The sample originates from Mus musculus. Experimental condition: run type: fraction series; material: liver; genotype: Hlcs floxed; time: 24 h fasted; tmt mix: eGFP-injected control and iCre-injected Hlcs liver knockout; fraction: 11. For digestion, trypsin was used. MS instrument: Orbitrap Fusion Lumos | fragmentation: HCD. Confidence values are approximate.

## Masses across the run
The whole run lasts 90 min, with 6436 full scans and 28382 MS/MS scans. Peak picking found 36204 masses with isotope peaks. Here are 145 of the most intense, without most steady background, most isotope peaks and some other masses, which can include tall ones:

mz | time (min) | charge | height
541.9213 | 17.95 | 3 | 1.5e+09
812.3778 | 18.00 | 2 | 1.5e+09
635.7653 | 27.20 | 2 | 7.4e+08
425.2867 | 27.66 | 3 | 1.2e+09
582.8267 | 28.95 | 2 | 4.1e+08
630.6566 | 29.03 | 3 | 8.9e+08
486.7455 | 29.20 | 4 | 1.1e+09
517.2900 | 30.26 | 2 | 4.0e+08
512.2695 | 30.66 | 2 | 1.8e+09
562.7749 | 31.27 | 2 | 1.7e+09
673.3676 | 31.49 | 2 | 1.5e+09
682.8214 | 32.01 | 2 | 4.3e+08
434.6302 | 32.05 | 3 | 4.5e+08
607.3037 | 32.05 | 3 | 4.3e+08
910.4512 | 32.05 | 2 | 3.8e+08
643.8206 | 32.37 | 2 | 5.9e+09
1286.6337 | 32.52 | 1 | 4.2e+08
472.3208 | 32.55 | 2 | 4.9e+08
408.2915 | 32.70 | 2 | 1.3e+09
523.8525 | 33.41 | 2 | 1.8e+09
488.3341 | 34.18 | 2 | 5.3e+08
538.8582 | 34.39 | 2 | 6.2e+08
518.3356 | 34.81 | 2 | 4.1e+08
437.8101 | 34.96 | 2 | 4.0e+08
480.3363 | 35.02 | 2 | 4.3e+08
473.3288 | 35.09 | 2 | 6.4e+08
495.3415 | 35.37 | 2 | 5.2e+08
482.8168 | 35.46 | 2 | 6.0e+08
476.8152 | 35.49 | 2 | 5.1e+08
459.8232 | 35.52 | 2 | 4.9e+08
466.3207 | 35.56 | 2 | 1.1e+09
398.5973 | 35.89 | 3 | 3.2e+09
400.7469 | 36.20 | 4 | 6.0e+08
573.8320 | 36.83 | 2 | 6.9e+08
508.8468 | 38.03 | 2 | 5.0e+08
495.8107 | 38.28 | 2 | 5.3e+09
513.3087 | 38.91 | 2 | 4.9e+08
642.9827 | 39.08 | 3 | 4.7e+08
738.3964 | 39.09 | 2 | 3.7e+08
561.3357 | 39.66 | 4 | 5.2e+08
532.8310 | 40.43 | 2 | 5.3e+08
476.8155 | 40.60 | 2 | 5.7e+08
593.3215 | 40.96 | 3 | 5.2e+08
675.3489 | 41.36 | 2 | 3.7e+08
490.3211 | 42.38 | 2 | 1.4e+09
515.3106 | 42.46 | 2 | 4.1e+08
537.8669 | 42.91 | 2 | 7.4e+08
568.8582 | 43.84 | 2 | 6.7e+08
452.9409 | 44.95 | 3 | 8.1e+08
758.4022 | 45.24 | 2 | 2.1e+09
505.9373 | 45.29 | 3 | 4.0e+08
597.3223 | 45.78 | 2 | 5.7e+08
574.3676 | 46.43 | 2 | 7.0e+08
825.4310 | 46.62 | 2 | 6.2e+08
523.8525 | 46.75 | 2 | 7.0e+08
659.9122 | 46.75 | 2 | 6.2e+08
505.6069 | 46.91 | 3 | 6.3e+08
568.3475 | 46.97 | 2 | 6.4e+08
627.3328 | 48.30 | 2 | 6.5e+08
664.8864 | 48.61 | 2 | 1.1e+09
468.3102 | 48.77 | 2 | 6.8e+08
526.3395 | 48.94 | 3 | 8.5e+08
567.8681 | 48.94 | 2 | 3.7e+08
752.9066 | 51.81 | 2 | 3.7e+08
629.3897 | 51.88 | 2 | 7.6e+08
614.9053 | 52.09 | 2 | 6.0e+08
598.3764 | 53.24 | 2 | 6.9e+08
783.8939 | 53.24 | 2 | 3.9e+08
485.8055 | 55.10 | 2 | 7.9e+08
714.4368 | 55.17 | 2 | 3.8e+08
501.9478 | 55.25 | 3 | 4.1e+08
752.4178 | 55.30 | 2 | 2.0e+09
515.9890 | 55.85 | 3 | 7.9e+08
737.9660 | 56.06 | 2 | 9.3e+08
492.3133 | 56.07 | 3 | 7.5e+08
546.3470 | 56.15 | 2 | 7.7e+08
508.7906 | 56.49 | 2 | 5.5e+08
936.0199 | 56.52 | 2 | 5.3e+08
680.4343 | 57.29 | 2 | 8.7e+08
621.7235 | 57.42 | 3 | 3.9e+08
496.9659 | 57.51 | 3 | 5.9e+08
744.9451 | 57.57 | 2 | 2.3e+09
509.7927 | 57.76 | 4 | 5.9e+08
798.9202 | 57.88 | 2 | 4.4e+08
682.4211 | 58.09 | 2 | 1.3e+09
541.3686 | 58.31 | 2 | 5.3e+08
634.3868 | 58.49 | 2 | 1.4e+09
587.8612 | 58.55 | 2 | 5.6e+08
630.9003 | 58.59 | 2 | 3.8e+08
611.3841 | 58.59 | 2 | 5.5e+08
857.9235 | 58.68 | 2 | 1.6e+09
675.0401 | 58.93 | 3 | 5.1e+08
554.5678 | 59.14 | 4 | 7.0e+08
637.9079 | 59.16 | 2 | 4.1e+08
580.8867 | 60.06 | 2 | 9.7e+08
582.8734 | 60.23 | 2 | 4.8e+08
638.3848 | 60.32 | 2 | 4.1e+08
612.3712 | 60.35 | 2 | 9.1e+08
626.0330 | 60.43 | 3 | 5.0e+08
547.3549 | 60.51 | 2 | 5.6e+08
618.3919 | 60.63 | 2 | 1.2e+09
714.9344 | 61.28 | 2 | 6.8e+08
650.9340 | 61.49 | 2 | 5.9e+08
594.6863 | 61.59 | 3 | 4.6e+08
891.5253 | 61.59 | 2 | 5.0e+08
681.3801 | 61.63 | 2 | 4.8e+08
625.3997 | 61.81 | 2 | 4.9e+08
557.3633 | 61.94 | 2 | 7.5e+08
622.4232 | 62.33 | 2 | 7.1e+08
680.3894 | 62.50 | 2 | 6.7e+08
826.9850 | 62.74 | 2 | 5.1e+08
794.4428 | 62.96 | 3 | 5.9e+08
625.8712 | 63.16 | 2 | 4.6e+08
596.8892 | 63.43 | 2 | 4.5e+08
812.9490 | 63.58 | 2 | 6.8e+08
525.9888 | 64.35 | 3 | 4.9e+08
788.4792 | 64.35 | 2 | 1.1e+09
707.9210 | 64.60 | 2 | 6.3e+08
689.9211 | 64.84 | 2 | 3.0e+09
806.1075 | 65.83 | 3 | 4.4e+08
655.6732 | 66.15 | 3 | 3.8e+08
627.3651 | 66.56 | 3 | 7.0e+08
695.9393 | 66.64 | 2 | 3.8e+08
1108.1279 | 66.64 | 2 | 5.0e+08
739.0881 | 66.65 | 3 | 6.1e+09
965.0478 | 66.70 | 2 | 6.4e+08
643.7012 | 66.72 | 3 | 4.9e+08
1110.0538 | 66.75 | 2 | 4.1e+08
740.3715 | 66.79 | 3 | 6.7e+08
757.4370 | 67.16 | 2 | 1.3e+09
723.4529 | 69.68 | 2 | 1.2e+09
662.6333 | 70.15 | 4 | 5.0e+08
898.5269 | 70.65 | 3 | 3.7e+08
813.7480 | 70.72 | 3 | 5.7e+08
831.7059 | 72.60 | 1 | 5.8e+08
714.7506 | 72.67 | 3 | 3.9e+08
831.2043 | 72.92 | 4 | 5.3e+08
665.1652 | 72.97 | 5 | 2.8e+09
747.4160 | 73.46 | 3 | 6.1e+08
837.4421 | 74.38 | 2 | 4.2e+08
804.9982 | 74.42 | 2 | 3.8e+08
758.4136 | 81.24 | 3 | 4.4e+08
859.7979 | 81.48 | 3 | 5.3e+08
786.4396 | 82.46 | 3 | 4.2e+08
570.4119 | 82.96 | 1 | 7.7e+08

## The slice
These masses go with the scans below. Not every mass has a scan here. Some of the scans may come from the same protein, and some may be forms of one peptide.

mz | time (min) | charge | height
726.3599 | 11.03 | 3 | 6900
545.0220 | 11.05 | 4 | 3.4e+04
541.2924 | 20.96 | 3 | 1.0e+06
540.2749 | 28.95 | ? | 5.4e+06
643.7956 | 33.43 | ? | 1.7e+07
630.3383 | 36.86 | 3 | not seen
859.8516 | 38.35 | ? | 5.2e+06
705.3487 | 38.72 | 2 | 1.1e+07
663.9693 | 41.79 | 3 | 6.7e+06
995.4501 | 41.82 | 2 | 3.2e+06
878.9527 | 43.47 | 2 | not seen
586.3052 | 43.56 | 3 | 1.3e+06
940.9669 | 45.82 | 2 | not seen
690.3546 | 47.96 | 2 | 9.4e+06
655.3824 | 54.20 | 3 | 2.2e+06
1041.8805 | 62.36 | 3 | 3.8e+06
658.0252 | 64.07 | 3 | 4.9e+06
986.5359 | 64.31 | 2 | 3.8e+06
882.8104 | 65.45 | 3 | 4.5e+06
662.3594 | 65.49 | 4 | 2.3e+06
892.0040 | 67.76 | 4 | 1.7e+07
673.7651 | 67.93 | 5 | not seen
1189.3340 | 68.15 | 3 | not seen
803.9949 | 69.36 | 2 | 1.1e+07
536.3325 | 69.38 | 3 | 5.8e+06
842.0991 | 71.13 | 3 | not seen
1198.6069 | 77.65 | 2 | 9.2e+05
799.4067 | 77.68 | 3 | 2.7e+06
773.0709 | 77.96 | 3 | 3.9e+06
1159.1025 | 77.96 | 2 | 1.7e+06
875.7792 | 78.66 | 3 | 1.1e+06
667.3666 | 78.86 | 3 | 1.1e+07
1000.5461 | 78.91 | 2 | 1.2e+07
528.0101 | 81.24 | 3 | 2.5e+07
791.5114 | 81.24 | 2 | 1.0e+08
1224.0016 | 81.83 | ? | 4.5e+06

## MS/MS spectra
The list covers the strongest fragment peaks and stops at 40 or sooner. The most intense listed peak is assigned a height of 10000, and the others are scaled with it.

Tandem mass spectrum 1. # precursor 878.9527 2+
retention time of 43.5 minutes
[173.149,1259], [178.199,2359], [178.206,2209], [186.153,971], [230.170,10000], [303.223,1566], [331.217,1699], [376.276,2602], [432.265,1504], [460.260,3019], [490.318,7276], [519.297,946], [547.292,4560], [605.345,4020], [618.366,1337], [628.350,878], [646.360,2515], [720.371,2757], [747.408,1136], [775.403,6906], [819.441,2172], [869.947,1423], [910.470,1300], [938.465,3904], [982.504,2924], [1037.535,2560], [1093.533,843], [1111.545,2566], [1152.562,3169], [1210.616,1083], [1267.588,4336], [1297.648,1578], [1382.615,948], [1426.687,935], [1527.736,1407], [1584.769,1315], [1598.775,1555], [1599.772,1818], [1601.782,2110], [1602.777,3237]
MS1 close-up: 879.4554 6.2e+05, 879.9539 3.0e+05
Matched peaks:
tag ion: 230.170
a1: 303.223
b1: 331.217
y1: 376.276
a2: 432.265
b2: 460.260
y2: 490.318
a3: 519.297
b3: 547.292
y3: 605.345
a4: 618.366
b4-H2O: 628.350
b4: 646.360
y4: 720.371
a5: 747.408
b5: 775.403
y5: 819.441
precursor-H2O^2: 869.947
a6: 910.470
b6: 938.465
y6: 982.504
b7: 1037.535
y7-H2O: 1093.533
y7: 1111.545
b8: 1152.562
y8: 1210.616
b9: 1267.588
y9: 1297.648
y10: 1426.687
Match: [+229.1629]-TESVEYVDDNK[+229.1629]
Estimated probability: 99%

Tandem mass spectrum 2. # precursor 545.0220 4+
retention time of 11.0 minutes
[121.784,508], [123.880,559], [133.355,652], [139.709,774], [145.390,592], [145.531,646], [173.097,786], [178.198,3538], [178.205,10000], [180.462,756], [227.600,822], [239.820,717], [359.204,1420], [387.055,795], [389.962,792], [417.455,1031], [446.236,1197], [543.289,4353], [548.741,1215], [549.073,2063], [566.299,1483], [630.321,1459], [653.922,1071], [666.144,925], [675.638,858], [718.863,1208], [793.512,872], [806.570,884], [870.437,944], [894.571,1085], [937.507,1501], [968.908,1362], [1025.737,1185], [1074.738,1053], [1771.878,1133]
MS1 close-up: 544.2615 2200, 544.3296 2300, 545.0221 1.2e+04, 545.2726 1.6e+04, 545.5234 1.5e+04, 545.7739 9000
Matched peaks:
y3: 359.204
y4: 446.236
y5: 543.289
b9^2: 566.299
y6: 630.321
b7: 937.507
Match: [+229.1629]-QSLGHGQHGSGSGQSPSPSR
Estimated probability: 90%

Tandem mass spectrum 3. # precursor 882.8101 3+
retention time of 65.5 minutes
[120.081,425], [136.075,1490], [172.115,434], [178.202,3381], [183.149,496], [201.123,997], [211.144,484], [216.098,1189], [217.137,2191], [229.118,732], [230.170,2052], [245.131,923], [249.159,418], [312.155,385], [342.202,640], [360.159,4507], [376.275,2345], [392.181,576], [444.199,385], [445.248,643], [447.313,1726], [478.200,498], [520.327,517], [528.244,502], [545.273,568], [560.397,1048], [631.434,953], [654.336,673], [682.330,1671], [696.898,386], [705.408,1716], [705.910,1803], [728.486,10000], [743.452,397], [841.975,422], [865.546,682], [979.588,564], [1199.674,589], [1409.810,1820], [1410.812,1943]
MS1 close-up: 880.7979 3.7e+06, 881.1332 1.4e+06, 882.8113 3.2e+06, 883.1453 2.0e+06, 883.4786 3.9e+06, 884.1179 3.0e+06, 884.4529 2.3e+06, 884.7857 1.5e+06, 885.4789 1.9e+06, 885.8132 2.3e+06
Matched peaks:
imm Y: 136.075
int(PI-CO): 183.149
int(IS): 201.123
int(PI): 211.144
int(SQ): 216.098
a2: 217.137
int(LD): 229.118
tag ion: 230.170
b2: 245.131
int(LDL): 342.202
b3: 360.159
y1: 376.275
int(DLY): 392.181
y2: 447.313
int(PIGYN): 545.273
y3: 560.397
y4: 631.434
int(PIGYNH): 682.330
y11-NH3^2: 696.898
y11^2: 705.408
y11^2 iso1: 705.910
y5: 728.486
y14^2: 841.975
y6: 865.546
y7: 979.588
y9: 1199.674
y11: 1409.810
y11 iso1: 1410.812
Match: MLDLYSQISSVPIGYNHPALAK[+229.1629]
Estimated probability: 99%

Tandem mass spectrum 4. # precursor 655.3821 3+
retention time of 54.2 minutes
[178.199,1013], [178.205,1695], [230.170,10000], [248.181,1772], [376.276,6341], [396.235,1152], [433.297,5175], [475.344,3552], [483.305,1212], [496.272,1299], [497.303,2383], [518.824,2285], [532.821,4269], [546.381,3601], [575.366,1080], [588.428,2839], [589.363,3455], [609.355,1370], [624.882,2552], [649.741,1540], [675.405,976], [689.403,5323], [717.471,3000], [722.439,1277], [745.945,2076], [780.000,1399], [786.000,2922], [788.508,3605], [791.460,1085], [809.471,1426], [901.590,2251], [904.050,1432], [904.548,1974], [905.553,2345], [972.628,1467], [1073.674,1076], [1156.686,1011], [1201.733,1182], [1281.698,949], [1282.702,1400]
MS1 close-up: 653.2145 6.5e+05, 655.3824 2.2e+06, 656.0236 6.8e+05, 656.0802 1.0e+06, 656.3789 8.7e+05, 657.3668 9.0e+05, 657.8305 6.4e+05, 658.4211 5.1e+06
Matched peaks:
tag ion: 230.170
y1: 376.276
b5-H2O^2: 396.235
y2: 433.297
b2: 496.272
b7^2: 497.303
y3: 546.381
b3: 609.355
b4: 722.439
b5-H2O: 791.460
b5: 809.471
b6-H2O: 904.548
b10: 1281.698
b10 iso1: 1282.702
Match: [+229.1629]-HELLSLASSNHLGK[+229.1629]
Estimated probability: 99%

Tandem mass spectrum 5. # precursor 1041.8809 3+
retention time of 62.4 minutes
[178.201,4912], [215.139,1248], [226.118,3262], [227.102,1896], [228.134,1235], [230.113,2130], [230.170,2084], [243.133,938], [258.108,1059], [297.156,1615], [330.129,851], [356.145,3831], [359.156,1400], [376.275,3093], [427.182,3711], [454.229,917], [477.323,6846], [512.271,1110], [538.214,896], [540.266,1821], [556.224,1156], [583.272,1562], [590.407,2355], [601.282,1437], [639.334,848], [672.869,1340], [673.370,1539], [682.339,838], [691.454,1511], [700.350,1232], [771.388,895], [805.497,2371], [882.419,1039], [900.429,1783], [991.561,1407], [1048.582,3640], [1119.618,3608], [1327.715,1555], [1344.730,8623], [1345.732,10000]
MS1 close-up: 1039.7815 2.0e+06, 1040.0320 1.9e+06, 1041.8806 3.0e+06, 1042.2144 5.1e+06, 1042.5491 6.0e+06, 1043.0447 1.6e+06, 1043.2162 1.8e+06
Matched peaks:
a2: 215.139
int(PQ): 226.118
int(EP): 227.102
int(VQ): 228.134
int(TQ): 230.113
tag ion: 230.170
b2: 243.133
int(QE): 258.108
int(PQA): 297.156
int(EEA): 330.129
int(EPE): 356.145
int(TQE): 359.156
y1: 376.275
int(AEPE): 427.182
b4-H2O: 454.229
y2: 477.323
int(PEEAI): 540.266
b5-H2O: 583.272
y3: 590.407
b5: 601.282
int(PEEAIV): 639.334
y11^2: 672.869
y11^2 iso1: 673.370
b6-H2O: 682.339
y4: 691.454
b6: 700.350
b7: 771.388
y5: 805.497
b8-H2O: 882.419
b8: 900.429
y7: 991.561
y8: 1048.582
y9: 1119.618
y11-NH3: 1327.715
y11: 1344.730
y11 iso1: 1345.732
Match: ELTQEVAEPEEAIVQIPQAGGENTITK[+229.1629]
Estimated probability: 99%

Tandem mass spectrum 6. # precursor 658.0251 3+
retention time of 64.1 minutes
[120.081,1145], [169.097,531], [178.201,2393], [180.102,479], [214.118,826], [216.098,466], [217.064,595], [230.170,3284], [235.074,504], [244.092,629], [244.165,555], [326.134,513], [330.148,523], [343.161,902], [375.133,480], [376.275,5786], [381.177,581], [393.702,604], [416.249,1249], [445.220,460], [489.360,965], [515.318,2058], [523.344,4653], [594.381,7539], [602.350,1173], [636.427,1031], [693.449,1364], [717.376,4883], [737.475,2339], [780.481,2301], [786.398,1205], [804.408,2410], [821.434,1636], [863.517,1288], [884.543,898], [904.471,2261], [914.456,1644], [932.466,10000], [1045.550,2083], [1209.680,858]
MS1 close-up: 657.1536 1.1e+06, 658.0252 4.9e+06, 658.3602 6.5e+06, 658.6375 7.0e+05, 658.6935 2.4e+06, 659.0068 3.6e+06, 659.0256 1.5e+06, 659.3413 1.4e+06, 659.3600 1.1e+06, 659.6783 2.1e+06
Matched peaks:
imm F: 120.081
int(SQ): 216.098
int(M[+15.9949]S-H2O): 217.064
tag ion: 230.170
int(M[+15.9949]S): 235.074
y1: 376.275
b1: 416.249
b2: 515.318
y2: 523.344
y3: 594.381
b3: 602.350
y4: 693.449
b4: 717.376
y5: 780.481
b5-H2O: 786.398
b5: 804.408
y6-CH4SO: 863.517
a6: 904.471
b6-H2O: 914.456
b6: 932.466
b7: 1045.550
Match: [+229.1629]-WVSDSQIM[+15.9949]SVAFK[+229.1629]
Estimated probability: 99%

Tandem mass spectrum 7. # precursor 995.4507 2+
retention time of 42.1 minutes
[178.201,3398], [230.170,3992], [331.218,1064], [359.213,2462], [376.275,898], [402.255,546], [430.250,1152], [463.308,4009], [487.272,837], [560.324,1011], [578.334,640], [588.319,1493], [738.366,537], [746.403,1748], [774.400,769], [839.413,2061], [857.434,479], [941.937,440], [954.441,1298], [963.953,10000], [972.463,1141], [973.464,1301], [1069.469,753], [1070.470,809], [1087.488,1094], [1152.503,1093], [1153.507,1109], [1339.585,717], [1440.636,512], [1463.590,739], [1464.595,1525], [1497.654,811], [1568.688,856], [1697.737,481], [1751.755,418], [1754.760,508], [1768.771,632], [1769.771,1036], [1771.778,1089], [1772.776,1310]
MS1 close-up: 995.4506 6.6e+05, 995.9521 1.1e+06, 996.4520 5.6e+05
Matched peaks:
tag ion: 230.170
a1: 331.218
b1: 359.213
y1: 376.275
a2: 402.255
b2: 430.250
y2: 463.308
b3: 487.272
y3-H2O: 560.324
y3: 578.334
b4: 588.319
y4: 738.366
a5: 746.403
b5: 774.400
y5: 839.413
b6-CH4SO: 857.434
y6: 954.441
b7-CH4SO: 972.463
b7-CH4SO iso1: 973.464
y7: 1069.469
y7 iso1: 1070.470
b8-CH4SO: 1087.488
y8-CH4SO: 1152.503
y8-CH4SO iso1: 1153.507
b11-CH4SO: 1463.590
Match: [+229.1629]-EAGTWM[+15.9949]DDTC[+57.0215]DSK[+229.1629]
Estimated probability: 99%

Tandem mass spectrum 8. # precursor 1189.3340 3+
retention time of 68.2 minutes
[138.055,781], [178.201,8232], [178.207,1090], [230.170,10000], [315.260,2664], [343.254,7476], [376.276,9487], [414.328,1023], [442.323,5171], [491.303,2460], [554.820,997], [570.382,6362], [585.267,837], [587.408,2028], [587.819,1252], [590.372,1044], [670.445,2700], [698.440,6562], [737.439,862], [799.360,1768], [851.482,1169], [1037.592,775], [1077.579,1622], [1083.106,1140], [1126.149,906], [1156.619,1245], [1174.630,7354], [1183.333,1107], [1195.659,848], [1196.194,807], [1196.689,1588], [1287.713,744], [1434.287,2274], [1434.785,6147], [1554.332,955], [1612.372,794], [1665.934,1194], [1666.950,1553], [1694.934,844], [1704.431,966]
Matched peaks:
tag ion: 230.170
a1: 315.260
b1: 343.254
y1: 376.276
a2: 414.328
b2: 442.323
y2: 491.303
b3: 570.382
int(PPENF): 585.267
y8^2: 587.819
y3: 590.372
a4: 670.445
b4: 698.440
y4: 737.439
y5: 851.482
b7: 1037.592
y7: 1077.579
b18^2: 1083.106
y18-H2O^2: 1126.149
y8-H2O: 1156.619
y8: 1174.630
precursor-NH3^3: 1183.333
b9: 1195.659
b20^2: 1196.194
b20^2 iso1: 1196.689
y9: 1287.713
y24^2: 1434.287
y24^2 iso1: 1434.785
Match: [+229.1629]-LVQQPQNASTFINRPALGILPPENFVDK[+229.1629] at M+1
Estimated probability: 75%
Other possibilities: [+229.1629]-LVQQPQNASTFIN[+0.9840]RPALGILPPENFVDK[+229.1629] (prob. 15%)
Either deamidation, or the instrument picked a heavier isotope.

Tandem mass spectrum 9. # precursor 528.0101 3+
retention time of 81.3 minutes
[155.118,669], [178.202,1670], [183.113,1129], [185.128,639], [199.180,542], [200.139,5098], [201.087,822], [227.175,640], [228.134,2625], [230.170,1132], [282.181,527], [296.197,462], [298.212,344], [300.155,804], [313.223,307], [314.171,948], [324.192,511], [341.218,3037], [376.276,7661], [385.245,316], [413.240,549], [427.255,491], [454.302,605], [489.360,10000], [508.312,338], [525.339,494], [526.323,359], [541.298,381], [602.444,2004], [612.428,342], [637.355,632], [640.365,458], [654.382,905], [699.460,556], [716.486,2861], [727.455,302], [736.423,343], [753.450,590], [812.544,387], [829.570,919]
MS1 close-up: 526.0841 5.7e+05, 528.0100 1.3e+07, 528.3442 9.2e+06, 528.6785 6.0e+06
Matched peaks:
int(LA): 185.128
int(LL-CO): 199.180
a2: 200.139
int(AE): 201.087
int(LL): 227.175
b2: 228.134
tag ion: 230.170
int(LLA): 298.212
int(AEV): 300.155
a3: 313.223
int(LAE): 314.171
b3-NH3: 324.192
b3: 341.218
y1: 376.276
int(LAEV): 413.240
int(LLAE): 427.255
b4: 454.302
y2: 489.360
b5-NH3: 508.312
b5: 525.339
y3: 602.444
b6-NH3: 637.355
b6: 654.382
y4-NH3: 699.460
y4: 716.486
b7-NH3: 736.423
b7: 753.450
y5-NH3: 812.544
y5: 829.570
Match: NLLLAEVINIIK[+229.1629]
Estimated probability: 99%

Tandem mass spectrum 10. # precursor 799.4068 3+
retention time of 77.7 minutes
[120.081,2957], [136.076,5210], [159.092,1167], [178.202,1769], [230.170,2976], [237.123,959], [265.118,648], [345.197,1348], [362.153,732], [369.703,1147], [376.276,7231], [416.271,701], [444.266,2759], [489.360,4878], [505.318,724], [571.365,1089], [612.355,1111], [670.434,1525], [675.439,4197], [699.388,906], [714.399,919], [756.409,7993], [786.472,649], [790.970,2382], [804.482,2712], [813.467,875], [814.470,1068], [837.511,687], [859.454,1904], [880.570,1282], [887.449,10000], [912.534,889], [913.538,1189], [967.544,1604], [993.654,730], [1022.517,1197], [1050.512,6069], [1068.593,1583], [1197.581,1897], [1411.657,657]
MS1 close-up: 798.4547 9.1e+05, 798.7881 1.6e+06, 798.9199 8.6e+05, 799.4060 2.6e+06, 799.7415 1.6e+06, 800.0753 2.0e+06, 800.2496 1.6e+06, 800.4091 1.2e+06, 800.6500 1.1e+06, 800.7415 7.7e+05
Matched peaks:
imm F: 120.081
imm Y: 136.076
imm W: 159.092
tag ion: 230.170
int(TY-CO): 237.123
int(TY): 265.118
b1: 345.197
y1: 376.276
a2: 416.271
b2: 444.266
y2: 489.360
b4: 612.355
y3: 675.439
b5: 699.388
b6: 756.409
y4-H2O: 786.472
y4: 804.482
a7: 859.454
b7: 887.449
y5: 967.544
a8: 1022.517
b8: 1050.512
y6: 1068.593
b9: 1197.581
b11-H2O: 1411.657
Match: [+229.1629]-DVPASGMYFMTYEWLK[+229.1629]
Estimated probability: 99%

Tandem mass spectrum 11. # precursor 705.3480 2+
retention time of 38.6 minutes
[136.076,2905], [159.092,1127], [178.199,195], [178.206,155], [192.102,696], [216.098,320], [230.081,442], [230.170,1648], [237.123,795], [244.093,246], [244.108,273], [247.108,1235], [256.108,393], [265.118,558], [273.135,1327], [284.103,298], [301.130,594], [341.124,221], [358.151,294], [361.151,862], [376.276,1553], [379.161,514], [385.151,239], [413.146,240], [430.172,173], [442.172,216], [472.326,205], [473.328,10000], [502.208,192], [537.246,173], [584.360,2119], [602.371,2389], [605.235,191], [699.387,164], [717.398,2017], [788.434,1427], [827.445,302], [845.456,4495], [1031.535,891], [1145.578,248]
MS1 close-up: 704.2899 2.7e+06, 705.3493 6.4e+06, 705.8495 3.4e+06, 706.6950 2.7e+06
Matched peaks:
imm Y: 136.076
imm W: 159.092
int(TN): 216.098
tag ion: 230.170
a2: 237.123
int(GAD): 244.093
int(WG): 244.108
b2-H2O: 247.108
b2: 265.118
int(NW-CO): 273.135
int(NW): 301.130
int(NWG): 358.151
b3-H2O: 361.151
y1: 376.276
b3: 379.161
int(WGAD): 430.172
y2: 473.328
y3-H2O: 584.360
y3: 602.371
b5-NH3: 605.235
y4-H2O: 699.387
y4: 717.398
y5: 788.434
y6-H2O: 827.445
y6: 845.456
y7: 1031.535
y8: 1145.578
Match: YTNWGADEPK[+229.1629]
Estimated probability: 99%

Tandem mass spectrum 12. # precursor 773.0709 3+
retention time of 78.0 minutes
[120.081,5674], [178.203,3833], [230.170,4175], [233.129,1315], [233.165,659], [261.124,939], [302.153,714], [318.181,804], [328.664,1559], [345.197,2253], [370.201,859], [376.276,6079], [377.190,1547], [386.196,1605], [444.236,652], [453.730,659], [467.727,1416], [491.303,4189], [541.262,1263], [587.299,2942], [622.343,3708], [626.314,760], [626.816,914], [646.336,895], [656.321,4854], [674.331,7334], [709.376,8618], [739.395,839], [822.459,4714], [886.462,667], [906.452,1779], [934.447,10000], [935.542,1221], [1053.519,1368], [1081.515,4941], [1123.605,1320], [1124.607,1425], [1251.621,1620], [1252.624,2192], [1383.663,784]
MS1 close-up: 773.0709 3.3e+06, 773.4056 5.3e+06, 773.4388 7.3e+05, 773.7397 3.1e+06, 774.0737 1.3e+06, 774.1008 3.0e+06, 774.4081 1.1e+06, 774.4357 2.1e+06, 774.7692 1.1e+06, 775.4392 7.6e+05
Matched peaks:
imm F: 120.081
tag ion: 230.170
int(PY-CO): 233.129
int(PY): 261.124
int(IGM): 302.153
int(FIG): 318.181
b1: 345.197
y1: 376.276
y2: 491.303
b4: 587.299
y3: 622.343
a5: 646.336
b5-H2O: 656.321
b5: 674.331
y4: 709.376
y5: 822.459
a7: 906.452
b7: 934.447
y6: 935.542
a8: 1053.519
b8: 1081.515
y8: 1123.605
y8 iso1: 1124.607
b10: 1251.621
b10 iso1: 1252.624
Match: [+229.1629]-N[+0.9840]GGQSPYFIGMLISMDK[+229.1629]
Estimated probability: 99%

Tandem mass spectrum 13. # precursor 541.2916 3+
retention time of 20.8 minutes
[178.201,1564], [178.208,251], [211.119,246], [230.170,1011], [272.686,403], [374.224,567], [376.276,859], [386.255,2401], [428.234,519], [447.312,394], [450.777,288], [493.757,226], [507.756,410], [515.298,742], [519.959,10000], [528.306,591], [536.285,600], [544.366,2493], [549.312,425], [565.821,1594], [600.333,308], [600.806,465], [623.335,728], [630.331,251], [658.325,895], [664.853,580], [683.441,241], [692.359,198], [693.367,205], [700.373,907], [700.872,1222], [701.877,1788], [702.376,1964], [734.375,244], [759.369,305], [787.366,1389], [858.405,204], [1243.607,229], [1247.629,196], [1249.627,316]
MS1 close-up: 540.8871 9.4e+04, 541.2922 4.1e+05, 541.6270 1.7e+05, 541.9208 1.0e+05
Matched peaks:
tag ion: 230.170
y3^2: 272.686
y1: 376.276
y5^2: 386.255
b2-CH4SO: 428.234
y2: 447.312
y6^2: 450.777
y7^2: 515.298
precursor-CH4SO^3: 519.959
y3: 544.366
y8^2: 565.821
y9^2: 623.335
b4-CH4SO: 658.325
y4-NH3: 683.441
b5-CH4SO: 787.366
b6-CH4SO: 858.405
Match: [+229.1629]-M[+15.9949]DTEEARPAK[+229.1629]
Estimated probability: 99%

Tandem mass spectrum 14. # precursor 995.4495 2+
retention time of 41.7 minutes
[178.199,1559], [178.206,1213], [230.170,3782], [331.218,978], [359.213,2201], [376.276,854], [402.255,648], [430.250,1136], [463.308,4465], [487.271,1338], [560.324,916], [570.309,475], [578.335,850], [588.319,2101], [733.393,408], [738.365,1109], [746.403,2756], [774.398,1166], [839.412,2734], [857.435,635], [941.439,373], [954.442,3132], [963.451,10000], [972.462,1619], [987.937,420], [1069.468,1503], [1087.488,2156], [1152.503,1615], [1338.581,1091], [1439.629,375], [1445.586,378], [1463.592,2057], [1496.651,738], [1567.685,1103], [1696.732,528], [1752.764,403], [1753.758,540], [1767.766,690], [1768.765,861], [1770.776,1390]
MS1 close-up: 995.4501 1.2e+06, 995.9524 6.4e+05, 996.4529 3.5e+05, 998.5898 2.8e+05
Same precursor as scan 7 and at about the same time. The peaks in common include scan 7's b5, y1, y2, y3, y4, y5, y6 and y7.
Matched peaks:
tag ion: 230.170
a1: 331.218
b1: 359.213
y1: 376.276
a2: 402.255
b2: 430.250
y2: 463.308
b3: 487.271
y3-H2O: 560.324
b4-H2O: 570.309
y3: 578.335
b4: 588.319
y4: 738.365
a5: 746.403
b5: 774.398
y5: 839.412
b6-CH4SO: 857.435
y6: 954.442
precursor-CH4SO^2: 963.451
b7-CH4SO: 972.462
y7: 1069.468
b8-CH4SO: 1087.488
y8-CH4SO: 1152.503
y9-CH4SO: 1338.581
y10-CH4SO: 1439.629
b11-CH4SO: 1463.592
y11-CH4SO: 1496.651
y12-CH4SO: 1567.685
Match: [+229.1629]-EAGTWM[+15.9949]DDTC[+57.0215]DSK[+229.1629]
Estimated probability: 99%

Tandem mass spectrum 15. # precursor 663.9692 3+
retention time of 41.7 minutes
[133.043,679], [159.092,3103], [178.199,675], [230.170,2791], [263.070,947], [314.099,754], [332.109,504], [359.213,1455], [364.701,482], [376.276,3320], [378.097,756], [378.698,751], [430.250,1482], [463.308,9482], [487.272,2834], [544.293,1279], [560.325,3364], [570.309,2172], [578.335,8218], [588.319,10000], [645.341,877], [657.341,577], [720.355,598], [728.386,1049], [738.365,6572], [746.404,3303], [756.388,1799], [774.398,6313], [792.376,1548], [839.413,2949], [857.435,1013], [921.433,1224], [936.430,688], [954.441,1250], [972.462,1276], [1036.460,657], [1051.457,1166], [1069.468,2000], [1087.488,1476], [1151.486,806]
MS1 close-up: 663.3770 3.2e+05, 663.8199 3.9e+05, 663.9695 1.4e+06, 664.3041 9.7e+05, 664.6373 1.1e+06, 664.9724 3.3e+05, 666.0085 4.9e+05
The same neutral mass as scan 7, at another charge and at about the same time. The peaks in common include scan 7's b5, y1, y2, y3, y4, y5, y6 and y7.
Matched peaks:
imm C(cam): 133.043
imm W: 159.092
tag ion: 230.170
int(M[+15.9949]D): 263.070
int(DDT-H2O): 314.099
int(DDT): 332.109
b1: 359.213
y1: 376.276
int(M[+15.9949]DD): 378.097
b2: 430.250
y2: 463.308
b3: 487.272
y3-H2O: 560.325
b4-H2O: 570.309
y3: 578.335
b4: 588.319
y4-H2O: 720.355
y4: 738.365
a5: 746.404
b5-H2O: 756.388
b5: 774.398
y5: 839.413
b6-CH4SO: 857.435
b6: 921.433
y6-H2O: 936.430
y6: 954.441
b7-CH4SO: 972.462
b7: 1036.460
y7-H2O: 1051.457
y7: 1069.468
b8-CH4SO: 1087.488
b8: 1151.486
Match: [+229.1629]-EAGTWM[+15.9949]DDTC[+57.0215]DSK[+229.1629]
Estimated probability: 99%

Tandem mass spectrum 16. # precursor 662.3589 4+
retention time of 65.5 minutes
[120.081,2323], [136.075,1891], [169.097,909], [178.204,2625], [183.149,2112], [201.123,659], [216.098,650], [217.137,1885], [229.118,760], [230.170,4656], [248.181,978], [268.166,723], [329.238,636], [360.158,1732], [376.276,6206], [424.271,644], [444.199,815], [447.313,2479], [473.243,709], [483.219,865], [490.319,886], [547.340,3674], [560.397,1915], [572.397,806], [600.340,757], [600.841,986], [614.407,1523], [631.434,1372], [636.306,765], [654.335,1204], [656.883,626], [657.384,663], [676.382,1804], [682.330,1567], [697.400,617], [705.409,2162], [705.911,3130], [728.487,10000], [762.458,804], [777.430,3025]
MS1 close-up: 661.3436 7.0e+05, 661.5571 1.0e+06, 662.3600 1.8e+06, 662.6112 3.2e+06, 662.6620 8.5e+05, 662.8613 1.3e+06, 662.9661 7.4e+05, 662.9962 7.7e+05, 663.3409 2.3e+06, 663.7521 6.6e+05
Same neutral mass as scan 3, at another charge and at about the same time. Recurring here: scan 3's b3, y1, y2, y3, y4, y5 and y11^2.
Matched peaks:
imm Y: 136.075
int(PA): 169.097
int(IS): 201.123
int(SQ): 216.098
a2: 217.137
int(LD): 229.118
tag ion: 230.170
int(PIG): 268.166
b3: 360.158
y1: 376.276
y2: 447.313
b4: 473.243
y3: 560.397
y9^2: 600.340
y9^2 iso1: 600.841
y4-NH3: 614.407
y4: 631.434
b5: 636.306
y10^2: 656.883
y10^2 iso1: 657.384
int(PIGYNH): 682.330
y11^2: 705.409
y11^2 iso1: 705.911
y5: 728.487
Match: MLDLYSQISSVPIGYNHPALAK[+229.1629]
Estimated probability: 99%

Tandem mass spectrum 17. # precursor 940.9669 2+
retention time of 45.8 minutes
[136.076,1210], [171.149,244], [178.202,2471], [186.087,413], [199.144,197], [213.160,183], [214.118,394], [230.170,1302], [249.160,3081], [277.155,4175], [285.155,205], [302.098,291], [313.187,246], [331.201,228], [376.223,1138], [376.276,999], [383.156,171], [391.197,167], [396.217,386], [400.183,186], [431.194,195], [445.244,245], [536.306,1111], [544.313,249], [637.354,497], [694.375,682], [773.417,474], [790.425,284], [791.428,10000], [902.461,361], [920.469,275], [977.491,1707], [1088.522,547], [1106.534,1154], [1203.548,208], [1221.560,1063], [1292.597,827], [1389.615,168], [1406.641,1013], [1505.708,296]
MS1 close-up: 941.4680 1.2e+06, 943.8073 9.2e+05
Matched peaks:
imm Y: 136.076
int(VV-CO): 171.149
int(NA): 186.087
int(VV): 199.144
int(LV): 213.160
int(VN): 214.118
tag ion: 230.170
a2: 249.160
b2: 277.155
int(VNA): 285.155
int(DEG): 302.098
int(VVN): 313.187
b3: 376.223
y1: 376.276
int(VNAD): 400.183
y2: 536.306
y3: 637.354
y4: 694.375
y5-H2O: 773.417
y5: 791.428
y6-H2O: 902.461
y6: 920.469
y7: 977.491
y8-H2O: 1088.522
y8: 1106.534
y9-H2O: 1203.548
y9: 1221.560
y10: 1292.597
y11-NH3: 1389.615
y11: 1406.641
y12: 1505.708
Match: YLVVNADEGEPGTC[+57.0215]K[+229.1629]
Estimated probability: 99%

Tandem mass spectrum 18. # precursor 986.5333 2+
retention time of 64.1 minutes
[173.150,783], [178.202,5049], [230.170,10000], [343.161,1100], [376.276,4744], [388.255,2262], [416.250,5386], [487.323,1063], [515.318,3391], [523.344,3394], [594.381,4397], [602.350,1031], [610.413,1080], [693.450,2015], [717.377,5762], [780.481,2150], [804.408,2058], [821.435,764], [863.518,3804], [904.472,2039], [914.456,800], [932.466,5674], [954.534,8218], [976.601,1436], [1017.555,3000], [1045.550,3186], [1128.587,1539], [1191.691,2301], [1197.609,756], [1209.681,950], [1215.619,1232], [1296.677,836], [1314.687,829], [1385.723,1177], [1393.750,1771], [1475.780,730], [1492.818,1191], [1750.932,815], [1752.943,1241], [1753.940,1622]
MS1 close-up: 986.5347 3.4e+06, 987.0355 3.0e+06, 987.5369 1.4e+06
Same neutral mass as scan 6, in a different charge state and at about the same time. Shared peaks include that scan's b5, b6, b7, y1, y2, y3, y4 and y5.
Matched peaks:
tag ion: 230.170
y1: 376.276
a1: 388.255
b1: 416.250
a2: 487.323
b2: 515.318
y2: 523.344
y3: 594.381
b3: 602.350
y4: 693.450
b4: 717.377
y5: 780.481
b5: 804.408
y6-CH4SO: 863.518
a6: 904.472
b6-H2O: 914.456
b6: 932.466
precursor-CH4SO^2: 954.534
y7-CH4SO: 976.601
a7: 1017.555
b7: 1045.550
b8-CH4SO: 1128.587
y9-CH4SO: 1191.691
b9-CH4SO: 1215.619
b10-CH4SO: 1314.687
b11-CH4SO: 1385.723
y11-CH4SO: 1393.750
y12-CH4SO: 1492.818
Match: [+229.1629]-WVSDSQIM[+15.9949]SVAFK[+229.1629]
Estimated probability: 99%

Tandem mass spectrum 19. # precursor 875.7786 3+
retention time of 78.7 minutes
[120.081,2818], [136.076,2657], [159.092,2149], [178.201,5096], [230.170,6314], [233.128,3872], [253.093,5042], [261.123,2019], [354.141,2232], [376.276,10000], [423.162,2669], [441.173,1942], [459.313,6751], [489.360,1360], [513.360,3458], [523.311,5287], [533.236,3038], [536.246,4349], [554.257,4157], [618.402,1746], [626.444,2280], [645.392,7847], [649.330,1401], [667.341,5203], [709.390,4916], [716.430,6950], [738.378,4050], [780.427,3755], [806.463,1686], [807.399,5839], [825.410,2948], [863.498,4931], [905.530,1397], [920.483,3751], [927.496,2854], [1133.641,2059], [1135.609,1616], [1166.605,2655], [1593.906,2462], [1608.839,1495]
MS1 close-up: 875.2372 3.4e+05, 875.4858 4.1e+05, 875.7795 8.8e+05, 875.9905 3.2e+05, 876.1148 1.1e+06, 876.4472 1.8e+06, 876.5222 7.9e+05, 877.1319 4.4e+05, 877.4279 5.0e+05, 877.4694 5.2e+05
Matched peaks:
imm F: 120.081
imm Y: 136.076
imm W: 159.092
tag ion: 230.170
int(PY-CO): 233.128
b2: 253.093
int(PY): 261.123
b3: 354.141
y1: 376.276
b4-H2O: 423.162
b4: 441.173
y2-CH4SO: 459.313
y2: 523.311
int(PYSNA): 533.236
b5-H2O: 536.246
b5: 554.257
y3-CH4SO: 645.392
b6-H2O: 649.330
b6: 667.341
y3: 709.390
y4-CH4SO: 716.430
b7: 738.378
y4: 780.427
b8-H2O: 807.399
b8: 825.410
y5-CH4SO: 863.498
b9-H2O: 920.483
y5: 927.496
y8-CH4SO: 1135.609
b11: 1166.605
Match: DHTSLLASILDPYSNAFAWM[+15.9949]K[+229.1629]
Estimated probability: 99%

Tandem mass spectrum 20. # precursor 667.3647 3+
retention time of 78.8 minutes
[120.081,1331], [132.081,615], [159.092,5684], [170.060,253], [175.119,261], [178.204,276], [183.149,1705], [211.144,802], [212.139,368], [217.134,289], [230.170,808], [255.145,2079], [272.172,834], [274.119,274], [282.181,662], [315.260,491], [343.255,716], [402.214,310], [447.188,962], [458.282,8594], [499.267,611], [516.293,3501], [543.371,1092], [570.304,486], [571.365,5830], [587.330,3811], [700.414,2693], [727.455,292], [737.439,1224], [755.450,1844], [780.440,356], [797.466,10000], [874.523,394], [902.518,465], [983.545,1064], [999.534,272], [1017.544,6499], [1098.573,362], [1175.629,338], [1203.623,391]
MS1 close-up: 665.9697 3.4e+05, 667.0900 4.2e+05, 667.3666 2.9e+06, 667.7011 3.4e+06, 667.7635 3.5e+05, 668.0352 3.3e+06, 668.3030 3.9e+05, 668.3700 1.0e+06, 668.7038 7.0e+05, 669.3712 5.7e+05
Matched peaks:
imm F: 120.081
imm W: 159.092
y1: 175.119
int(IP-CO): 183.149
int(IP): 211.144
tag ion: 230.170
y2-NH3: 255.145
y2: 272.172
int(PIA): 282.181
a1: 315.260
b1: 343.255
y3-NH3: 402.214
int(PSFD): 447.188
b2: 458.282
y4-NH3: 499.267
y4: 516.293
a3: 543.371
y5-NH3: 570.304
b3: 571.365
y5: 587.330
y6: 700.414
a5: 727.455
b5-H2O: 737.439
b5: 755.450
y7-NH3: 780.440
y7: 797.466
a6: 874.523
b6: 902.518
y8: 983.545
b7-H2O: 999.534
b7: 1017.544
y9: 1098.573
a8: 1175.629
b8: 1203.623
Match: [+229.1629]-IDIPSFDWPIAPFPR
Estimated probability: 99%

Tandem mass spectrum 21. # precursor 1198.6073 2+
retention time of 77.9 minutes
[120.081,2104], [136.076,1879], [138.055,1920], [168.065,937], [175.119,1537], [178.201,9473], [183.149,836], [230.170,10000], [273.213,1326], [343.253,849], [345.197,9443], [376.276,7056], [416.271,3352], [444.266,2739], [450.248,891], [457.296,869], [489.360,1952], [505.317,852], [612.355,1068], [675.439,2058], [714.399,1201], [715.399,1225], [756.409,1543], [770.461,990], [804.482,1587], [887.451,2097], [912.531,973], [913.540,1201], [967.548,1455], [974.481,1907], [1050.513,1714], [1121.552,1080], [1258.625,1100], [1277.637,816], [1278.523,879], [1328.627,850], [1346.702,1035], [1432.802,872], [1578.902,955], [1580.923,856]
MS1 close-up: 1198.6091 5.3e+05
Same neutral mass as scan 10, at another charge and at about the same time. The peaks in common include scan 10's b6, b7, b8, y1, y2, y3, y4 and y5.
Matched peaks:
imm F: 120.081
imm Y: 136.076
tag ion: 230.170
b1: 345.197
y1: 376.276
a2: 416.271
b2: 444.266
y2: 489.360
b4: 612.355
y3: 675.439
b6: 756.409
y4: 804.482
b7: 887.451
y5: 967.548
b8: 1050.513
b10: 1328.627
y8: 1346.702
Match: [+229.1629]-DVPASGMYFMTYEWLK[+229.1629]
Estimated probability: 99%
Looks chimeric with: [+229.1629]-ASC[+57.0215]PSLEFVGLMTIGSFGHDLSQGPNPDFQR (3+), giving y1 175.119, y3 450.248, b7 974.481, b8 1121.552, y11 1258.625, b10 1277.637

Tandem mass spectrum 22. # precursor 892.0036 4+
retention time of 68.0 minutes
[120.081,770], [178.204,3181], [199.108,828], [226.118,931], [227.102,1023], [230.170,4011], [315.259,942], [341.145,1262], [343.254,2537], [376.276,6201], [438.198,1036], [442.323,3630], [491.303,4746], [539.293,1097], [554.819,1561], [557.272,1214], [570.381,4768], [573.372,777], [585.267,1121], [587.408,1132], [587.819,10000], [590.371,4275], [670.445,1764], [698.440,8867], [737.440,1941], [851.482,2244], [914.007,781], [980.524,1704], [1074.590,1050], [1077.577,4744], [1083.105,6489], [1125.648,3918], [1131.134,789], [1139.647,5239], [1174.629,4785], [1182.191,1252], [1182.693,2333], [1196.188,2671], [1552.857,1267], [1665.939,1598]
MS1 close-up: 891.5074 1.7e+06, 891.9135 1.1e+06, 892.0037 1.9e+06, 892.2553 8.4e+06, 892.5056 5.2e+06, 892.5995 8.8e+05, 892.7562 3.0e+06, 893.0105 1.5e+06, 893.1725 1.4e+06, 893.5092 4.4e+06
Matched peaks:
imm F: 120.081
int(PE-CO): 199.108
int(QP): 226.118
int(PE): 227.102
tag ion: 230.170
a1: 315.259
int(PEN): 341.145
b1: 343.254
y1: 376.276
int(PPEN): 438.198
b2: 442.323
y2: 491.303
y7^2: 539.293
b3: 570.381
int(PPENF): 585.267
y8^2: 587.819
y3: 590.371
a4: 670.445
b4: 698.440
y4: 737.440
y5: 851.482
b14^2: 914.007
y6: 980.524
b18-NH3^2: 1074.590
y7: 1077.577
b18^2: 1083.105
b19-NH3^2: 1131.134
b19^2: 1139.647
y8: 1174.629
b20^2: 1196.188
Match: [+229.1629]-LVQQPQNASTFINRPALGILPPENFVDK[+229.1629]
Estimated probability: 99%

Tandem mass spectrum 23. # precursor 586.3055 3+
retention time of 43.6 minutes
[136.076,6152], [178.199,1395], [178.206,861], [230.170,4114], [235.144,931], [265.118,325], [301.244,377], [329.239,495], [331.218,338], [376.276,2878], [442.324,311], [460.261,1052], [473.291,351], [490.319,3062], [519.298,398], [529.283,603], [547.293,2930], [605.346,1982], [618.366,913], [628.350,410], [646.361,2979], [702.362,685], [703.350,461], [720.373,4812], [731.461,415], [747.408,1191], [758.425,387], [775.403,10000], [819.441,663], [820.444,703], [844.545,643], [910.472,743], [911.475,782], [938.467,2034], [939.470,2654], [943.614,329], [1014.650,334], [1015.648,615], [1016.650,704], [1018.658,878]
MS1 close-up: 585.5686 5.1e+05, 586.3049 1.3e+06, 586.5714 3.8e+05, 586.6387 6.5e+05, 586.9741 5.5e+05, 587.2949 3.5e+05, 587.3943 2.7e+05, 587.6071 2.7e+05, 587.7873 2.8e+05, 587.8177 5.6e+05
Same neutral mass as scan 1, at another charge and at about the same time. The peaks in common include scan 1's b4, b5, b6, y1, y2, y3, y4 and y5.
Matched peaks:
imm Y: 136.076
tag ion: 230.170
b1: 331.218
y1: 376.276
b2: 460.261
y2-NH3: 473.291
y2: 490.319
a3: 519.298
b3-H2O: 529.283
b3: 547.293
y3: 605.346
a4: 618.366
b4-H2O: 628.350
b4: 646.361
y4-H2O: 702.362
y4-NH3: 703.350
y4: 720.373
a5: 747.408
b5: 775.403
y5: 819.441
y5 iso1: 820.444
a6: 910.472
a6 iso1: 911.475
b6: 938.467
Match: [+229.1629]-TESVEYVDDNK[+229.1629]
Estimated probability: 99%

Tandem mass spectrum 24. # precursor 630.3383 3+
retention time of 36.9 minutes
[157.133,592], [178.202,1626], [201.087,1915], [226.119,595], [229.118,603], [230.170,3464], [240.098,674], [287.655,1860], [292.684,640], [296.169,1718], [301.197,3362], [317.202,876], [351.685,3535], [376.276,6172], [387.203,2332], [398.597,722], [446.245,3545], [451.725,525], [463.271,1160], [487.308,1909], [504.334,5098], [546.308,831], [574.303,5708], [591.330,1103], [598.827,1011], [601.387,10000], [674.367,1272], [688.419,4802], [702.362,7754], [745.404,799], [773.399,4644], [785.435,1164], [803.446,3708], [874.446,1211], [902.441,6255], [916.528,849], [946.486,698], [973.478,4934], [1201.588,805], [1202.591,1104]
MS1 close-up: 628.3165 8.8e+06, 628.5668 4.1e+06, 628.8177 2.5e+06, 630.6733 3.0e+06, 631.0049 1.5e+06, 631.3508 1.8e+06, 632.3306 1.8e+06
Matched peaks:
int(AE): 201.087
int(PQ): 226.119
int(LD): 229.118
tag ion: 230.170
y3-NH3^2: 292.684
y3^2: 301.197
b1: 317.202
y1: 376.276
b2: 446.245
y2-NH3: 487.308
y2: 504.334
a3: 546.308
b3: 574.303
y3: 601.387
a4: 674.367
y4: 688.419
b4: 702.362
a5: 745.404
b5: 773.399
y5-H2O: 785.435
y5: 803.446
a6: 874.446
b6: 902.441
y6: 916.528
b7: 973.478
b9: 1201.588
b9 iso1: 1202.591
Match: [+229.1629]-SEQQAEALDSPQK[+229.1629]
Estimated probability: 99%

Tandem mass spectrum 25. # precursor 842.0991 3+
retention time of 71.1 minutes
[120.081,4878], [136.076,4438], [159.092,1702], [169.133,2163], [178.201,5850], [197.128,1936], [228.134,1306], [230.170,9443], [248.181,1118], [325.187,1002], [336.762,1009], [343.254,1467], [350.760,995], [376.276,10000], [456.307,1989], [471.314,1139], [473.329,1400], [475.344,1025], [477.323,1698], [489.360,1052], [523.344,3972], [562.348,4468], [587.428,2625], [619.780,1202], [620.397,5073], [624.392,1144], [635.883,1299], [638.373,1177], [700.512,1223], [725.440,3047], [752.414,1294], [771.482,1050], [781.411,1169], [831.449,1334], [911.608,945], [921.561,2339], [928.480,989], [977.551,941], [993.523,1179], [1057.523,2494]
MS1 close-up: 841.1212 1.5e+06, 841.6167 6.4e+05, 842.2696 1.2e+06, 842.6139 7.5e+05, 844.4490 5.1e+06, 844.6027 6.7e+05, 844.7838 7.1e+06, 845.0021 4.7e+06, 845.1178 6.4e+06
Matched peaks:
imm F: 120.081
imm Y: 136.076
imm W: 159.092
tag ion: 230.170
b1: 343.254
y1: 376.276
b2: 471.314
y2: 477.323
y3: 624.392
y4: 725.440
b4: 781.411
y6: 921.561
b5: 928.480
b6-CH4SO: 993.523
b6: 1057.523
Match: [+229.1629]-IQM[+15.9949]YFEWSDGTPVTFTK[+229.1629]
Estimated probability: 99%

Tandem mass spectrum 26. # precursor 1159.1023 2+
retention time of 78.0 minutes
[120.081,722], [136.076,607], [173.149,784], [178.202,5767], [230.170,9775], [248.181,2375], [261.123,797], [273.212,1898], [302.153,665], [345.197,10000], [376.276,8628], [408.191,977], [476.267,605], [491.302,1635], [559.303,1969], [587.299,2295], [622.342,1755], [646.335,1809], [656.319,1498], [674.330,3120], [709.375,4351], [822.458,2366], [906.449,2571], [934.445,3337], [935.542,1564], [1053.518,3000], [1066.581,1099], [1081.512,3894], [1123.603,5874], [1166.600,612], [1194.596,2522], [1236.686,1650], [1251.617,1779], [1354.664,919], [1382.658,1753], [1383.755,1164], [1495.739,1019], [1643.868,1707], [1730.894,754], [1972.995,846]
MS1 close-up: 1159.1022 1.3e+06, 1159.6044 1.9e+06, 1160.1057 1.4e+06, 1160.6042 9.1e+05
Same neutral mass as scan 12, in a different charge state and at about the same time. The peaks in common include scan 12's b10, y1, y2, y3, y4, y5, y6 and y8.
Matched peaks:
imm F: 120.081
imm Y: 136.076
tag ion: 230.170
int(PY): 261.123
int(IGM): 302.153
b1: 345.197
y1: 376.276
int(PYF): 408.191
y2: 491.302
a4: 559.303
b4: 587.299
y3: 622.342
a5: 646.335
b5-H2O: 656.319
b5: 674.330
y4: 709.375
y5: 822.458
a7: 906.449
b7: 934.445
y6: 935.542
a8: 1053.518
y7: 1066.581
b8: 1081.512
y8: 1123.603
a9: 1166.600
b9: 1194.596
y9: 1236.686
b10: 1251.617
a11: 1354.664
b11: 1382.658
y10: 1383.755
b12: 1495.739
y12: 1643.868
y13: 1730.894
y16: 1972.995
Match: [+229.1629]-N[+0.9840]GGQSPYFIGMLISMDK[+229.1629]
Estimated probability: 99%

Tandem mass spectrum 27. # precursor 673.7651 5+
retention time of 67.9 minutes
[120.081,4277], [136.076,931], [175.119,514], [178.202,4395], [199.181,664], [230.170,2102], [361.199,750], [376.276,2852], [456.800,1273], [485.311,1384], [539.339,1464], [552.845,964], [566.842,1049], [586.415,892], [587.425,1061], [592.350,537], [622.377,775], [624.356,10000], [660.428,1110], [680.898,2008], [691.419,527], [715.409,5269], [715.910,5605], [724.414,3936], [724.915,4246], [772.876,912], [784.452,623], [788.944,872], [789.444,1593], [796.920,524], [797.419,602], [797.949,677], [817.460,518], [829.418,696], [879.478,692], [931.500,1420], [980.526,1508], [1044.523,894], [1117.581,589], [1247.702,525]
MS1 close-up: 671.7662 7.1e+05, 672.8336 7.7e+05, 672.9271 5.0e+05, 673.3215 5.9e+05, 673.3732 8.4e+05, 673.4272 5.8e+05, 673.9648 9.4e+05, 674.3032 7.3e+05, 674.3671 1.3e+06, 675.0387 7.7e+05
Matched peaks:
imm F: 120.081
imm Y: 136.076
tag ion: 230.170
y1: 376.276
b4^2: 456.800
b5^2: 485.311
y2: 539.339
b6^2: 566.842
b1: 587.425
y3-CH4SO: 622.377
b7^2: 624.356
b8^2: 680.898
b9-H2O^2: 715.409
b9-H2O^2 iso1: 715.910
b9^2: 724.414
b9^2 iso1: 724.915
b10-H2O^2: 788.944
b10-H2O^2 iso1: 789.444
b10^2: 797.949
y5-CH4SO: 879.478
y6-CH4SO: 980.526
y6: 1044.523
y7-CH4SO: 1117.581
b7: 1247.702
Match: [+229.1629]-K[+229.1629]PVEGYDISFLITNFHTEQM[+15.9949]YK[+229.1629] at M+1
Estimated probability: 98%

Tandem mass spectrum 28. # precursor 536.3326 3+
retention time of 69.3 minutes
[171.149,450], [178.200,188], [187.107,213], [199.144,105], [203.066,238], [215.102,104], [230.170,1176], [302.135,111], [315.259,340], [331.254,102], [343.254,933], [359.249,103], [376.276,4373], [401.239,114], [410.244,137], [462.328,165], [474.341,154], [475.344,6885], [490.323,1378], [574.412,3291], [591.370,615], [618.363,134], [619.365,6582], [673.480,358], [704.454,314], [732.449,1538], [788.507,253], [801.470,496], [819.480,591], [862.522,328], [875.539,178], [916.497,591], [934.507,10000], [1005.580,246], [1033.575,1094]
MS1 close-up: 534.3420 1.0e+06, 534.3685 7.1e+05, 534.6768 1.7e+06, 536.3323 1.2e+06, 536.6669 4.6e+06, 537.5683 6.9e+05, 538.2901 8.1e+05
Matched peaks:
int(VV-CO): 171.149
int(DV-CO): 187.107
int(VV): 199.144
int(SD): 203.066
int(DV): 215.102
tag ion: 230.170
int(SDV): 302.135
a1: 315.259
b1: 343.254
y1-NH3: 359.249
y1: 376.276
a2: 462.328
y2: 475.344
b2: 490.323
y3: 574.412
a3: 591.370
b3: 619.365
y4: 673.480
a4: 704.454
b4: 732.449
y5: 788.507
b5-H2O: 801.470
b5: 819.480
y6: 875.539
b6-H2O: 916.497
b6: 934.507
a7: 1005.580
b7: 1033.575
Match: [+229.1629]-LFEISDVVVK[+229.1629]
Estimated probability: 99%

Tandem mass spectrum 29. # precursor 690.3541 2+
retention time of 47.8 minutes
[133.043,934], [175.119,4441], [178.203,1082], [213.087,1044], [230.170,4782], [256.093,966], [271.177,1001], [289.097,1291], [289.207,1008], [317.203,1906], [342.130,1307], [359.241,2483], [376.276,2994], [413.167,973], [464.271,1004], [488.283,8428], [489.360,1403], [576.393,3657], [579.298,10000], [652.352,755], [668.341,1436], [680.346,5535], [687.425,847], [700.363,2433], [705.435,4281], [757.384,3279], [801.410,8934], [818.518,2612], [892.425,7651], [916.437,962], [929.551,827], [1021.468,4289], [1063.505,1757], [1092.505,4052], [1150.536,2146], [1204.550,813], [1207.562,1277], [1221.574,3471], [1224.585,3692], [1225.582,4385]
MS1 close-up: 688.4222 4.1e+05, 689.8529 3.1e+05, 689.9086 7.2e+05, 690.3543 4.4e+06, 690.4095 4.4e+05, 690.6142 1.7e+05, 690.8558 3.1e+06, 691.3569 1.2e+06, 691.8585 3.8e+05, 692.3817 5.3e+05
Matched peaks:
y1: 175.119
int(PD): 213.087
tag ion: 230.170
y2-NH3: 271.177
a1: 289.207
b1: 317.203
int(PDE): 342.130
y3: 359.241
int(PDEA): 413.167
b2: 464.271
y4: 488.283
b3: 579.298
a4: 652.352
b4: 680.346
y6: 700.363
y7: 801.410
b6: 892.425
y8: 916.437
b7: 1021.468
y9: 1063.505
b8: 1092.505
Match: [+229.1629]-SFDTPDEAIR
Estimated probability: 99%

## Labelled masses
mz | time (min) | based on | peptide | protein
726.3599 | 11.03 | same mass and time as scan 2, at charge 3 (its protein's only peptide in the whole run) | [+229.1629]-QSLGHGQHGSGSGQSPSPSR | HRNR of Homo sapiens, a contaminant (rests on one peptide)
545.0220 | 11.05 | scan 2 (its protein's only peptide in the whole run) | [+229.1629]-QSLGHGQHGSGSGQSPSPSR | HRNR of Homo sapiens, a contaminant (rests on one peptide)
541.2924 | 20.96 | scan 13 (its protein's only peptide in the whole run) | [+229.1629]-M[+15.9949]DTEEARPAK[+229.1629] | Pno1 (rests on one peptide)
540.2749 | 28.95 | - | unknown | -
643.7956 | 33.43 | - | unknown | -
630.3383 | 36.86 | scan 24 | [+229.1629]-SEQQAEALDSPQK[+229.1629] | Lrrfip1
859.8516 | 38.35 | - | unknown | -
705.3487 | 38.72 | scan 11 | YTNWGADEPK[+229.1629] | Mrc1
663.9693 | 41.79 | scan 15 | [+229.1629]-EAGTWM[+15.9949]DDTC[+57.0215]DSK[+229.1629] | Mrc1
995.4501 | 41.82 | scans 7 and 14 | [+229.1629]-EAGTWM[+15.9949]DDTC[+57.0215]DSK[+229.1629] | Mrc1
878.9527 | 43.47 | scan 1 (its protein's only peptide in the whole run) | [+229.1629]-TESVEYVDDNK[+229.1629] | Lcat (rests on one peptide)
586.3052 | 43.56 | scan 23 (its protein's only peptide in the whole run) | [+229.1629]-TESVEYVDDNK[+229.1629] | Lcat (rests on one peptide)
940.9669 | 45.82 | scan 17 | YLVVNADEGEPGTC[+57.0215]K[+229.1629] | Ndufv1
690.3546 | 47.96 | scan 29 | [+229.1629]-SFDTPDEAIR | Abat
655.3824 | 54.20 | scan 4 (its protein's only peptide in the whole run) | [+229.1629]-HELLSLASSNHLGK[+229.1629] | Eif3h (rests on one peptide)
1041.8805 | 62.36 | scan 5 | ELTQEVAEPEEAIVQIPQAGGENTITK[+229.1629] | Lrrfip1
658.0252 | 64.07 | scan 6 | [+229.1629]-WVSDSQIM[+15.9949]SVAFK[+229.1629] | Mrc1
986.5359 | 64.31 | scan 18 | [+229.1629]-WVSDSQIM[+15.9949]SVAFK[+229.1629] | Mrc1
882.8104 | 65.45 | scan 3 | MLDLYSQISSVPIGYNHPALAK[+229.1629] | Abat
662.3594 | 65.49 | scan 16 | MLDLYSQISSVPIGYNHPALAK[+229.1629] | Abat
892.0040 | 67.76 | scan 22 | [+229.1629]-LVQQPQNASTFINRPALGILPPENFVDK[+229.1629] | Abat
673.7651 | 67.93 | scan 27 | [+229.1629]-K[+229.1629]PVEGYDISFLITNFHTEQM[+15.9949]YK[+229.1629] at M+1 | Arpc4
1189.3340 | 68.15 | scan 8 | [+229.1629]-LVQQPQNASTFINRPALGILPPENFVDK[+229.1629] at M+1 (uncertain) | Abat
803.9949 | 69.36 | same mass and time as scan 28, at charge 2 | [+229.1629]-LFEISDVVVK[+229.1629] | Farsb
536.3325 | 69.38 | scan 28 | [+229.1629]-LFEISDVVVK[+229.1629] | Farsb
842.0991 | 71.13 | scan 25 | [+229.1629]-IQM[+15.9949]YFEWSDGTPVTFTK[+229.1629] | Mrc1
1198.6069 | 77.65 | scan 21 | [+229.1629]-DVPASGMYFMTYEWLK[+229.1629] | Slc25a20
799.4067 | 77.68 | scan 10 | [+229.1629]-DVPASGMYFMTYEWLK[+229.1629] | Slc25a20
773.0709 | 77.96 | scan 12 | [+229.1629]-N[+0.9840]GGQSPYFIGMLISMDK[+229.1629] | Mrc1
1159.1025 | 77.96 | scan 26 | [+229.1629]-N[+0.9840]GGQSPYFIGMLISMDK[+229.1629] | Mrc1
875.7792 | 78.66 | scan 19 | DHTSLLASILDPYSNAFAWM[+15.9949]K[+229.1629] | Mrc1
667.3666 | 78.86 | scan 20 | [+229.1629]-IDIPSFDWPIAPFPR | Abat
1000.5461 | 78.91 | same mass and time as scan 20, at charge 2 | [+229.1629]-IDIPSFDWPIAPFPR | Abat
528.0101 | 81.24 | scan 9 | NLLLAEVINIIK[+229.1629] | Abat
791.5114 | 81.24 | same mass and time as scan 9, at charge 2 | NLLLAEVINIIK[+229.1629] | Abat
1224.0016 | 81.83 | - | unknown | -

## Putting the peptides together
- Scans 3, 8, 9, 16, 20, 22 and 29: 5 peptides of 4-aminobutyrate aminotransferase, mitochondrial (Abat, P61922). These scans cover residues 93-142, 236-250, 389-400 and 441-450 of its 500 residues.
- Scans 5 and 24: 2 peptides of Leucine-rich repeat flightless-interacting protein 1 (Lrrfip1, Q3UZ39). These scans cover residues 456-482 and 538-550 of its 729 residues.
- Scans 6, 7, 11, 12, 14, 15, 18, 19, 25 and 26: 6 peptides of Macrophage mannose receptor 1 (Mrc1, Q61830). These scans cover residues 60-72, 431-447, 854-870, 1061-1073, 1124-1144 and 1175-1184 of its 1456 residues.